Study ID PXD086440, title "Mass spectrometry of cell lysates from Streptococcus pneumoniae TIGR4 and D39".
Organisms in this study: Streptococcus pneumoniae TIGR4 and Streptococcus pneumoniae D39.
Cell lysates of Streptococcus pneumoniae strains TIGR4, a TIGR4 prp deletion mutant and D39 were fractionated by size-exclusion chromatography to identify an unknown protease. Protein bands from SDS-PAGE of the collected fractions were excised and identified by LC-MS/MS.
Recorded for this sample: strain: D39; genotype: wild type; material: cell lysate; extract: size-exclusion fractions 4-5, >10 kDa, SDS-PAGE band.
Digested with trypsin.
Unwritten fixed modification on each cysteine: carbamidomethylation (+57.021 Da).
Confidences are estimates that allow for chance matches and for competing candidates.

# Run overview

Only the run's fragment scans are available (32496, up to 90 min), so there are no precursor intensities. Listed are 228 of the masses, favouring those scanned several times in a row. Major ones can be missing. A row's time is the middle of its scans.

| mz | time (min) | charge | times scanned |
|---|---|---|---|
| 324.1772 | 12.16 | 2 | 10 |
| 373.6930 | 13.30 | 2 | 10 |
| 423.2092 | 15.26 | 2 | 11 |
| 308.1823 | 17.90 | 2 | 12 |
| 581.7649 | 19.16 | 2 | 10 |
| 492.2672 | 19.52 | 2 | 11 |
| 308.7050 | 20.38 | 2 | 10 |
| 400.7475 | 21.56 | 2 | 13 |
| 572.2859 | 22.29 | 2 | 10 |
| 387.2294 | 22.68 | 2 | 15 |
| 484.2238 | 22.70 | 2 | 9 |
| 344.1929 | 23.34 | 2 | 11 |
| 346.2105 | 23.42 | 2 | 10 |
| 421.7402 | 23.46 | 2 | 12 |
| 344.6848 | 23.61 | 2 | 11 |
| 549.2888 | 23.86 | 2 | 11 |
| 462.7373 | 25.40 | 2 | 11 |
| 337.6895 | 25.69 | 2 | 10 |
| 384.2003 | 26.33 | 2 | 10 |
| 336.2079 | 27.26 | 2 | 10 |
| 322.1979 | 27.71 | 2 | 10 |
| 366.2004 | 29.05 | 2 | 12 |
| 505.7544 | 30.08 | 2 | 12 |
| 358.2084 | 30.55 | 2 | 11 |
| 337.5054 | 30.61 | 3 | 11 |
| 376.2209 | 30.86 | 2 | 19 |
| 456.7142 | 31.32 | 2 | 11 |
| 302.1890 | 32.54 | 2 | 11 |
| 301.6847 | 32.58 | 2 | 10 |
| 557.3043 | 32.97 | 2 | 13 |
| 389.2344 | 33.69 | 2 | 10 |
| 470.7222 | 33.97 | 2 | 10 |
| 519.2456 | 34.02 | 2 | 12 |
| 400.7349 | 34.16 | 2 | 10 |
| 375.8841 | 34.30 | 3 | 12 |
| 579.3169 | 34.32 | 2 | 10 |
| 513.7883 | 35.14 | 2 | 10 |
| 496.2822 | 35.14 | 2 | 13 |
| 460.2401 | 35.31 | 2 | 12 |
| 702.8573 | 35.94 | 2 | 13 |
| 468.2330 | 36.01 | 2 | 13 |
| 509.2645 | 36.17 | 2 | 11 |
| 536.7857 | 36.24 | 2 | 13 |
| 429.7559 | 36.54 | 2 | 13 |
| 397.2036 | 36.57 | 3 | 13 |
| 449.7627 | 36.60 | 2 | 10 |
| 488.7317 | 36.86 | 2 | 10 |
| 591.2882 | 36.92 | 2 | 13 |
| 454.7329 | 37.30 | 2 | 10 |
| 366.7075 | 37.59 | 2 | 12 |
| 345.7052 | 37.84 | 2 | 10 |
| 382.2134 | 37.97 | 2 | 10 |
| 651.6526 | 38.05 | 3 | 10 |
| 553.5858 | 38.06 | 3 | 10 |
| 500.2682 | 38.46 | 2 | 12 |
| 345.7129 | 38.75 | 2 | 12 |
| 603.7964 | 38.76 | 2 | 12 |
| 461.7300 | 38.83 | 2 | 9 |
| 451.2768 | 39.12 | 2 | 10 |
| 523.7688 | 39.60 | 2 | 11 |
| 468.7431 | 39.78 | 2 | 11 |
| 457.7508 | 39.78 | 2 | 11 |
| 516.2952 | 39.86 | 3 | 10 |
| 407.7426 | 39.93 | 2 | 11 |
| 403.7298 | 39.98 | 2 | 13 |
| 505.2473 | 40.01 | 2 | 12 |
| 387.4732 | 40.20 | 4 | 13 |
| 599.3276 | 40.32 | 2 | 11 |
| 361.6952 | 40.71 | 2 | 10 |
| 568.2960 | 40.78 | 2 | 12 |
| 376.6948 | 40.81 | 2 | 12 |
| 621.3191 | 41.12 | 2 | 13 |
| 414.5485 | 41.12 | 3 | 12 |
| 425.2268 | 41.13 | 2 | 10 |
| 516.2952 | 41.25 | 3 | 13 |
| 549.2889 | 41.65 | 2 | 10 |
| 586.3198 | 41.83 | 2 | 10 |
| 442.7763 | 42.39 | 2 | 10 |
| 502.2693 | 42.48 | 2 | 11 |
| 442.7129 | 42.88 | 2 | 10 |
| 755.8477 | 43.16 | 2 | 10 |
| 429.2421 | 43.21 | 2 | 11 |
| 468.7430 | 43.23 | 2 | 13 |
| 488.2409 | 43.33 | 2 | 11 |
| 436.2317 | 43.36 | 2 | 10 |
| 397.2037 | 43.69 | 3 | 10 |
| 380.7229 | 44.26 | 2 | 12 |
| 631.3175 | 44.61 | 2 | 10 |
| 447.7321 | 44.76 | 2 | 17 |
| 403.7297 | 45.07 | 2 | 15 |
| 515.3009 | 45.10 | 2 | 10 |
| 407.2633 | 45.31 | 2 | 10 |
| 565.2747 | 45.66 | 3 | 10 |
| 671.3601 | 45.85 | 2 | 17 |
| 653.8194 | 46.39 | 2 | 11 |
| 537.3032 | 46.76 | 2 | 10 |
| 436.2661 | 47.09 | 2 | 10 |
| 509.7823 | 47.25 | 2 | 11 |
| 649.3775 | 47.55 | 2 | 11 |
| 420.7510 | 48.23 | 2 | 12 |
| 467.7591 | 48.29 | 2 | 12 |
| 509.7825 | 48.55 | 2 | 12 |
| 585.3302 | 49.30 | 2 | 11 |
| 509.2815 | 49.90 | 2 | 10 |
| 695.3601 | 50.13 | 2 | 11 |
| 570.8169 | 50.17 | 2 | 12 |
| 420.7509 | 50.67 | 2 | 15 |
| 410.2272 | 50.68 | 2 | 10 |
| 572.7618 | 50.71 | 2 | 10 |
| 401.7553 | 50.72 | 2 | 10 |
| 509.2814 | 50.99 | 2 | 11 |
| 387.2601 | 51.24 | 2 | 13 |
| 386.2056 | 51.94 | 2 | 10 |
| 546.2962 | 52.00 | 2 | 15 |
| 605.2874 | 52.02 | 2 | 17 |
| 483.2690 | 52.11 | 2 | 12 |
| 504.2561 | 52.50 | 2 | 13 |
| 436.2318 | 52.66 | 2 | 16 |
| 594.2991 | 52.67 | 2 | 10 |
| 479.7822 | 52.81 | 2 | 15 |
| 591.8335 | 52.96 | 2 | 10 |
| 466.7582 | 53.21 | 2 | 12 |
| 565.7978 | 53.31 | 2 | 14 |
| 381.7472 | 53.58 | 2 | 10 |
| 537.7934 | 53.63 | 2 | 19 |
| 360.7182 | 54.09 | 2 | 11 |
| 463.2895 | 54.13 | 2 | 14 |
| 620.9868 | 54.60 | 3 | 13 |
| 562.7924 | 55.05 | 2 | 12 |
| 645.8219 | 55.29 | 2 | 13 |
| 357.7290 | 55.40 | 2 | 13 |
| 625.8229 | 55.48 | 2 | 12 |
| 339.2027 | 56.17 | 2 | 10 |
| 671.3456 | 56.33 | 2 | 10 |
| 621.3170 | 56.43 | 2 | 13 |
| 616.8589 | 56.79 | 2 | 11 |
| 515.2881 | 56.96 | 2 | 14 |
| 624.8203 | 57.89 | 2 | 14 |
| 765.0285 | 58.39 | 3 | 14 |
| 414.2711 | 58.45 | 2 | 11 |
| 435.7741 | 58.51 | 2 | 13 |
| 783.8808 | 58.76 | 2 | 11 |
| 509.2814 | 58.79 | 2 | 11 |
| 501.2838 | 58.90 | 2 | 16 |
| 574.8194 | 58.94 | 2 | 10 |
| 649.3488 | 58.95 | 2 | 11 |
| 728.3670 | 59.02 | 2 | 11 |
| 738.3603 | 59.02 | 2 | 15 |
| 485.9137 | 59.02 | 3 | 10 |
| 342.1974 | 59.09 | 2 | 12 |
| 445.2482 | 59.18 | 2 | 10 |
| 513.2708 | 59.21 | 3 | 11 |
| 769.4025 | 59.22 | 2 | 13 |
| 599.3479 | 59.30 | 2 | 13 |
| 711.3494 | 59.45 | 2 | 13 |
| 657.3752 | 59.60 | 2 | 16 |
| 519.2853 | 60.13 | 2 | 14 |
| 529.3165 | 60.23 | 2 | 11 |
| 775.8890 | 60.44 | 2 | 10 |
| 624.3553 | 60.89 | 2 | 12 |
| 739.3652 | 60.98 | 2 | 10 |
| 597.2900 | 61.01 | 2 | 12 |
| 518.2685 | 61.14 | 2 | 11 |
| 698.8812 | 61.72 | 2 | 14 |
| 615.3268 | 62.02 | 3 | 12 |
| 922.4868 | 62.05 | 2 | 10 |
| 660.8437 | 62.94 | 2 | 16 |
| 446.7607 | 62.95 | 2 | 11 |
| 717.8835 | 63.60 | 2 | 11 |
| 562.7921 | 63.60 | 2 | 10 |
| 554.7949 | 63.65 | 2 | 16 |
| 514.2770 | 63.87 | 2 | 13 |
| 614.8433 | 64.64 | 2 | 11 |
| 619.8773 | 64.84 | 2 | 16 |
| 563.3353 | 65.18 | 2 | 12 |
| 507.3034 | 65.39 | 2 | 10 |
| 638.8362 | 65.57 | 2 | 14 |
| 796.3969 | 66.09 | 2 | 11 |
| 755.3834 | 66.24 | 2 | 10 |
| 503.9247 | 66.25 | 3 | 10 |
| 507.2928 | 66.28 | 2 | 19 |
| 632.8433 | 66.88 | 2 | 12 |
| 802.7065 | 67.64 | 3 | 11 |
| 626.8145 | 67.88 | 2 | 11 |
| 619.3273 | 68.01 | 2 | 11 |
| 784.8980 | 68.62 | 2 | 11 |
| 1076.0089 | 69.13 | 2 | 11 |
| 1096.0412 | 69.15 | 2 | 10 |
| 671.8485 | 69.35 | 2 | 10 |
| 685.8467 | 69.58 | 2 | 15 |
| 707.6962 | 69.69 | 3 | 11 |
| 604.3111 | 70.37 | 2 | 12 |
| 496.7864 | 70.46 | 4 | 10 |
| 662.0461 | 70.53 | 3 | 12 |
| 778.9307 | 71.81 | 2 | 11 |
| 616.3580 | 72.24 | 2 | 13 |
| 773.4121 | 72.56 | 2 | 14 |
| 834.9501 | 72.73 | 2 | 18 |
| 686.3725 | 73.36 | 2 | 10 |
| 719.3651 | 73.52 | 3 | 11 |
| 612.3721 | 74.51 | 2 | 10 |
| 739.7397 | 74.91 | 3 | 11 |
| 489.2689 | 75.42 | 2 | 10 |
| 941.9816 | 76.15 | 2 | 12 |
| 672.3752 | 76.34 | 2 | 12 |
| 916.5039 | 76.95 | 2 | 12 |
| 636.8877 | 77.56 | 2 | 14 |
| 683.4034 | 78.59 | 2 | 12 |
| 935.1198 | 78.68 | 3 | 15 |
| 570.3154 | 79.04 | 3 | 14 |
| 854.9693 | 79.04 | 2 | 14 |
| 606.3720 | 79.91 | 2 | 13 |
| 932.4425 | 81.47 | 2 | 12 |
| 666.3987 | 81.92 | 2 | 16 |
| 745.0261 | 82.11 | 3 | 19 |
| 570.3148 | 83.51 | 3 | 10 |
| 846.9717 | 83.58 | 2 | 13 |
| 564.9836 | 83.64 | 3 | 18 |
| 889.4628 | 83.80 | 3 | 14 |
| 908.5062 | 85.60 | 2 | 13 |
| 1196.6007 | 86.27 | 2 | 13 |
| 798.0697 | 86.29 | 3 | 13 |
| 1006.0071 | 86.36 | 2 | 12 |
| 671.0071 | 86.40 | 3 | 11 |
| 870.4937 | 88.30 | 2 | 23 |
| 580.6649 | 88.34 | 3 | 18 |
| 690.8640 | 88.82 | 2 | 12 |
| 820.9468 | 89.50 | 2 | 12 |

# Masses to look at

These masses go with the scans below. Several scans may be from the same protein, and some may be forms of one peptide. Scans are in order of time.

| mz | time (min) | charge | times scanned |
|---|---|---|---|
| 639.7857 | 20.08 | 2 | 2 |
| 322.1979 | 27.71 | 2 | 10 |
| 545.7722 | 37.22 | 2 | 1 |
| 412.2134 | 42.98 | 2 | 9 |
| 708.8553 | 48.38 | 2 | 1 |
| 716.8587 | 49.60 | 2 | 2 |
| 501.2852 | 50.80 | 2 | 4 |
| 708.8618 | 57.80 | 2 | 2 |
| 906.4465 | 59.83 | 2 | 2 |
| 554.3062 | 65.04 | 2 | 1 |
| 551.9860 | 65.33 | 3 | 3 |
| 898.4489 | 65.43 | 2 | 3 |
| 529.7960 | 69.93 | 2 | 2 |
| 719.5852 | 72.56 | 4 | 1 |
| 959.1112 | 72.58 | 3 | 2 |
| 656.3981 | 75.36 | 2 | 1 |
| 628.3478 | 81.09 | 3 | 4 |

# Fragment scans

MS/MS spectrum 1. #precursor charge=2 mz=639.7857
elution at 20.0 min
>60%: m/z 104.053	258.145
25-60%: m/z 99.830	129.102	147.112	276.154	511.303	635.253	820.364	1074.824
Top hit: AAMNAGKEDDEK (confidence 0.90)
Protein: FeS assembly ATPase SufC (sufC, A0A0H2ZRV3)
Marked peaks: 104.053 imm(M), 129.102 y1-H2O, 147.112 y1, 258.145 y2-H2O, 276.154 y2, 635.253 y5, 820.364 y7

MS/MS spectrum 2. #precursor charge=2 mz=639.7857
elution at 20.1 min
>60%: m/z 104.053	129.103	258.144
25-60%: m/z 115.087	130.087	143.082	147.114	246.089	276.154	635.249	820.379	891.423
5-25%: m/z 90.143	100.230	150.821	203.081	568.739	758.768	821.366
Same precursor as scan 1 and at about the same time. Recurring here: scan 1's y1, y2, y5 and y7.
Top hit: AAMNAGKEDDEK (confidence 0.99)
Protein: FeS assembly ATPase SufC (sufC, A0A0H2ZRV3)
Marked peaks: 104.053 imm(M), 115.087 a2, 129.103 y1-H2O, 130.087 y1-NH3, 143.082 b2, 147.114 y1, 246.089 MN internal, 258.144 y2-H2O, 276.154 y2, 568.739 y10²⁺, 635.249 y5, 820.379 y7, 891.423 y8

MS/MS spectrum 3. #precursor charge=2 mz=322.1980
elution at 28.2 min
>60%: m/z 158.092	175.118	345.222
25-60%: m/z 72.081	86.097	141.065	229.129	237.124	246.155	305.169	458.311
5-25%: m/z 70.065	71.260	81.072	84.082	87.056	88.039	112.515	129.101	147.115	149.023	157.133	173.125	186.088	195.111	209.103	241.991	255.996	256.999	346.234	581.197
Top hit: unknown

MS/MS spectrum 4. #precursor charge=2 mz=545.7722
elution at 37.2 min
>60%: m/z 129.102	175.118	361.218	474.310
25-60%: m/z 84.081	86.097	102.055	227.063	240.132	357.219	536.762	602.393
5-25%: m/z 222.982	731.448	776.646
Top hit: EDDEKISVR (confidence 0.99)
Protein: FeS assembly ATPase SufC (sufC, A0A0H2ZRV3)
Marked peaks: 84.081 imm(K-NH3), 86.097 imm(L/I), 102.055 a1, 175.118 y1, 227.063 b2-H2O, 357.219 y6-H2O²⁺, 361.218 y3, 474.310 y4, 536.762 parent-H2O²⁺, 602.393 y5, 731.448 y6

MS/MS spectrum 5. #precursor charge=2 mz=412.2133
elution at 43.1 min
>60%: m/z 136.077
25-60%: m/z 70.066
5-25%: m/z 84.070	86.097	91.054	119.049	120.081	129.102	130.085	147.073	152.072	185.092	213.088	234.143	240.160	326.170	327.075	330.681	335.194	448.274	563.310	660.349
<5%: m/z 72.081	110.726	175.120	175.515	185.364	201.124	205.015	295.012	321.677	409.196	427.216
Top hit: YPDLTSK (confidence 0.99)
Protein: Aspartate--ammonia ligase (asnA, Q04IJ8)
Marked peaks: 70.066 imm(P), 86.097 imm(L/I), 129.102 y1-H2O, 130.085 y1-NH3, 136.077 imm(Y), 185.092 PD-CO internal, 213.088 PD internal, 234.143 y2, 321.677 y6-H2O²⁺, 326.170 PDL internal, 330.681 y6²⁺, 335.194 y3, 427.216 PDLT internal, 448.274 y4, 563.310 y5, 660.349 y6

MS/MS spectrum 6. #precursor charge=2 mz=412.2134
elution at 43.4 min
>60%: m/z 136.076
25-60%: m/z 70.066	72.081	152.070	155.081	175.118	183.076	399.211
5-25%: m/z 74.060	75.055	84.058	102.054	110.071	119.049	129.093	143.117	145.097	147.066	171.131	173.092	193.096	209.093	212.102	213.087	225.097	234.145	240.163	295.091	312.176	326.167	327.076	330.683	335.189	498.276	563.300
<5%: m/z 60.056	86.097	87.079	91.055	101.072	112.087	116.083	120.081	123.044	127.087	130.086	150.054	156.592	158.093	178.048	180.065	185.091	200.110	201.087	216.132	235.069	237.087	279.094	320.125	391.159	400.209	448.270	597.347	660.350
Same precursor as scan 5 and at about the same time. Recurring here: scan 5's y2, y3, y4, y5, y6 and y6²⁺.
Top hit: YPDLTSK (confidence 0.98)
Protein: Aspartate--ammonia ligase (asnA, Q04IJ8)
Marked peaks: 70.066 imm(P), 74.060 imm(T), 86.097 imm(L/I), 130.086 y1-NH3, 136.076 imm(Y), 216.132 y2-H2O, 234.145 y2, 326.167 PDL internal, 330.683 y6²⁺, 335.189 y3, 448.270 y4, 563.300 y5, 660.350 y6

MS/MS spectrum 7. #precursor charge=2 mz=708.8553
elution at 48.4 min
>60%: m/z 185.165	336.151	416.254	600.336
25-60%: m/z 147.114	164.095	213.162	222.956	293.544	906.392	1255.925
Top hit: VLINDM[+15.9949]DPSPATK (confidence 0.90)
Protein: ABC transporter, ATP-binding protein (SPD_1525, A0A0H2ZN68)
Marked peaks: 147.114 y1, 185.165 a2, 213.162 b2, 416.254 y4, 600.336 y6

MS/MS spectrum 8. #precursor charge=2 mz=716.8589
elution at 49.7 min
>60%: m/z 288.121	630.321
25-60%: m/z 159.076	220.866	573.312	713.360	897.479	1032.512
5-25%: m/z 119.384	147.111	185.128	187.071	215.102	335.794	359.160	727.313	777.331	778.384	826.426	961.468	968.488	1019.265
Top hit: TGEIAAIM[+15.9949]GPNGTGK (confidence 0.90)
Protein: FeS assembly ATPase SufC (sufC, A0A0H2ZRV3)
Marked peaks: 147.111 y1, 159.076 b2, 185.128 IA internal, 187.071 GE internal, 288.121 b3, 573.312 y12²⁺, 630.321 y7, 713.360 y8-CH4SO, 897.479 y10-CH4SO, 961.468 y10, 1032.512 y11

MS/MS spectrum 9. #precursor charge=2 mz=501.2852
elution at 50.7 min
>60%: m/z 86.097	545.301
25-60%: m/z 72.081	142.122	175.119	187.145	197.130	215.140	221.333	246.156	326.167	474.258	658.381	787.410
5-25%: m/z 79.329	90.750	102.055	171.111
Top hit: LTELAVEAR (confidence 0.99)
Protein: Aspartate--ammonia ligase (asnA, Q04IJ8)
Marked peaks: 72.081 imm(V), 86.097 imm(L/I), 102.055 imm(E), 171.111 AV internal, 175.119 y1, 187.145 a2, 197.130 b2-H2O, 215.140 b2, 246.156 y2, 326.167 b3-H2O, 474.258 y4, 545.301 y5, 658.381 y6

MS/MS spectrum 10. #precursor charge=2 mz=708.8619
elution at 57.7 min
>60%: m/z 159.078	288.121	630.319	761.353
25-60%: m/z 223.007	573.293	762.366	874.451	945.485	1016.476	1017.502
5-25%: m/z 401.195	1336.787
Relative to scan 8, this peptide measures about 15.99 Da lighter. The peaks in common include scan 8's b2, b3 and y7. Moved by the same mass: that scan's y10 to 945.485.
Top hit: TGEIAAIMGPNGTGK (confidence 0.99)
Protein: FeS assembly ATPase SufC (sufC, A0A0H2ZRV3)
Marked peaks: 159.078 b2, 288.121 b3, 401.195 b4, 573.293 y6, 630.319 y7, 761.353 y8, 874.451 y9, 945.485 y10

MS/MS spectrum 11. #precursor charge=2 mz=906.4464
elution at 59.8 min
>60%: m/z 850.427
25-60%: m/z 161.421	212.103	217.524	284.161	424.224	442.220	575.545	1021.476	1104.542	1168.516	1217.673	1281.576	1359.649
Top hit: STLSAAIM[+15.9949]GNPNYEVTK (confidence 0.60) / other (confidence 0.40)
Protein: FeS assembly ATPase SufC (sufC, A0A0H2ZRV3), if the peptide is right
Marked peaks: 284.161 b3-H2O, 850.427 y7, 1021.476 y9, 1168.516 y10

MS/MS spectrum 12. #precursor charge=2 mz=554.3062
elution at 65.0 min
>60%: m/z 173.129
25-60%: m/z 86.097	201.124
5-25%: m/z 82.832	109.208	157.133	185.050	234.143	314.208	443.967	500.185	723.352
Top hit: SLLAFENVSK (confidence 0.90)
Protein: ABC transporter, ATP-binding protein (SPD_1525, A0A0H2ZN68)
Marked peaks: 86.097 imm(L/I), 173.129 a2, 201.124 b2, 234.143 y2, 314.208 b3

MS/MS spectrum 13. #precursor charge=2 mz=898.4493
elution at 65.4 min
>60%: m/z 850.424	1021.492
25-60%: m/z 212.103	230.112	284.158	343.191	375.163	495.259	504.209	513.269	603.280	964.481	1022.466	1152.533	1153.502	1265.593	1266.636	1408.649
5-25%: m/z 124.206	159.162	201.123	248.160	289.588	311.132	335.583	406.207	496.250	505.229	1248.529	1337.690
Top hit: STLSAAIMGNPNYEVTK (confidence 0.90)
Protein: FeS assembly ATPase SufC (sufC, A0A0H2ZRV3)
Marked peaks: 212.103 SAA-H2O internal, 230.112 SAA internal, 248.160 y2, 284.158 b3-H2O, 375.163 PNY internal, 504.209 PNYE internal, 513.269 b6-H2O, 603.280 PNYEV internal, 850.424 y7, 1021.492 y9, 1152.533 y10

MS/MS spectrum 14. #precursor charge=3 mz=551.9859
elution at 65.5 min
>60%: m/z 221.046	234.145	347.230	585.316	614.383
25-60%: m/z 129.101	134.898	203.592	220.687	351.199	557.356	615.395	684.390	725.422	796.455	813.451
Top hit: DKLEVVEVQGPILSK (confidence 0.99)
Protein: Aspartate--ammonia ligase (asnA, Q04IJ8)
Marked peaks: 129.101 y1-H2O, 234.145 y2, 347.230 y3, 557.356 y5, 585.316 b5, 614.383 y6, 684.390 b6, 725.422 y7-NH3, 813.451 b7

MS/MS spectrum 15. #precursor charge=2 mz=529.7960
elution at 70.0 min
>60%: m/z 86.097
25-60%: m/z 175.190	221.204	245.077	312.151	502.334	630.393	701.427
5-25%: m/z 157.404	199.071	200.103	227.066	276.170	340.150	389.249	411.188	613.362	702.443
Top hit: EDIAQLLTR (confidence 0.99)
Protein: Malonyl CoA-acyl carrier protein transacylase (fabD, A0A0H2ZQZ1)
Marked peaks: 86.097 imm(L/I), 200.103 AQ internal, 227.066 b2-H2O, 245.077 b2, 276.170 y2, 340.150 b3-H2O, 389.249 y3, 411.188 b4-H2O, 502.334 y4, 613.362 y5-NH3, 630.393 y5, 701.427 y6

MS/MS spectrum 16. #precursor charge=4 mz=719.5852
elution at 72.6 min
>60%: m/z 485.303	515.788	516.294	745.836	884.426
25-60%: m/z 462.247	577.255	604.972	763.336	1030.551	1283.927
Top hit: ALRPDEDSLDATHSVYVDQWDWEK (confidence 0.60) / other (confidence 0.40)
Protein: Aspartate--ammonia ligase (asnA, Q04IJ8), if the peptide is right
Marked peaks: 577.255 y4, 745.836 b14-H2O²⁺, 763.336 y5, 884.426 b8

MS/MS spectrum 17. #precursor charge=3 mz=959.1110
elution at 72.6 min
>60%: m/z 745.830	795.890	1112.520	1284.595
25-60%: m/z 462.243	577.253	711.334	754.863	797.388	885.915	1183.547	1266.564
Top hit: ALRPDEDSLDATHSVYVDQWDWEK (confidence 0.90)
Protein: Aspartate--ammonia ligase (asnA, Q04IJ8)
Marked peaks: 462.243 y3, 577.253 y4, 711.334 b13²⁺, 754.863 b14²⁺, 797.388 b7, 885.915 b16²⁺, 1112.520 b10, 1183.547 b11, 1284.595 b12

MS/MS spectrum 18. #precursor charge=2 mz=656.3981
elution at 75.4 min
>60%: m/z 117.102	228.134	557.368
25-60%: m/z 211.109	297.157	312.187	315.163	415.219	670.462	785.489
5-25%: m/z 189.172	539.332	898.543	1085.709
Top hit: VQSVLDIPLTVK (confidence 0.99)
Protein: tRNA-dihydrouridine synthase (SPD_2016, A0A0H2ZPX5)
Marked peaks: 211.109 b2-NH3, 228.134 b2, 297.157 b3-H2O, 315.163 b3, 415.219 SVLD internal, 557.368 y5, 670.462 y6, 785.489 y7, 898.543 y8

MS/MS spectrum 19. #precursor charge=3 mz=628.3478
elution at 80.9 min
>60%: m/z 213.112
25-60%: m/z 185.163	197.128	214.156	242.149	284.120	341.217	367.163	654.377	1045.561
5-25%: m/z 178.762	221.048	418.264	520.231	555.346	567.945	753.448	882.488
Top hit: VLQIPDATYEVVHSLAK (confidence 0.90)
Protein: Aspartate--ammonia ligase (asnA, Q04IJ8)
Marked peaks: 185.163 a2, 341.217 b3, 418.264 y4, 654.377 y6, 753.448 y7, 882.488 y8, 1045.561 y9

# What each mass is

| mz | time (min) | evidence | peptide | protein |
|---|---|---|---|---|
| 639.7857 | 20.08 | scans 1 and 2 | AAMNAGKEDDEK | sufC |
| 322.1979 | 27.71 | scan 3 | unassigned | - |
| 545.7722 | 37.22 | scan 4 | EDDEKISVR | sufC |
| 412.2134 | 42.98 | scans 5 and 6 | YPDLTSK | asnA |
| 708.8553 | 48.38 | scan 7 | VLINDM[+15.9949]DPSPATK | ABC transporter, ATP-binding protein (A0A0H2ZN68) |
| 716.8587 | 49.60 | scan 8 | TGEIAAIM[+15.9949]GPNGTGK | sufC |
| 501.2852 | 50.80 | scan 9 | LTELAVEAR | asnA |
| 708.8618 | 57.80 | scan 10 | TGEIAAIMGPNGTGK | sufC |
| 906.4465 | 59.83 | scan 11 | STLSAAIM[+15.9949]GNPNYEVTK (uncertain) | sufC, if the peptide is right |
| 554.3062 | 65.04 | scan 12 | SLLAFENVSK | ABC transporter, ATP-binding protein (A0A0H2ZN68) |
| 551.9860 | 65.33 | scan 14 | DKLEVVEVQGPILSK | asnA |
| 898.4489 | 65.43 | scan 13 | STLSAAIMGNPNYEVTK | sufC |
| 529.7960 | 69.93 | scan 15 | EDIAQLLTR | fabD |
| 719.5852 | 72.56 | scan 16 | ALRPDEDSLDATHSVYVDQWDWEK (uncertain) | asnA, if the peptide is right |
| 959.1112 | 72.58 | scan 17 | ALRPDEDSLDATHSVYVDQWDWEK | asnA |
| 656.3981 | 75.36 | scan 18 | VQSVLDIPLTVK | tRNA-dihydrouridine synthase (A0A0H2ZPX5) |
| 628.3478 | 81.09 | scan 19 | VLQIPDATYEVVHSLAK | asnA |

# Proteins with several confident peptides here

- Scans 1, 2, 4, 8, 10 and 13: 4 peptides of FeS assembly ATPase SufC (sufC, A0A0H2ZRV3). These scans cover residues 28-59 and 103-118 of its 256 residues. Scan 11 may belong here too.
- Scans 5, 6, 9, 14, 17 and 19: 5 peptides of Aspartate--ammonia ligase (asnA, Q04IJ8). These scans cover residues 25-39, 59-75, 98-121, 146-154 and 177-183 of its 330 residues. Scan 16 may belong here too.
- Scans 7 and 12: 2 peptides of ABC transporter, ATP-binding protein (SPD_1525, A0A0H2ZN68). These scans cover residues 2-11 and 60-72 of its 231 residues.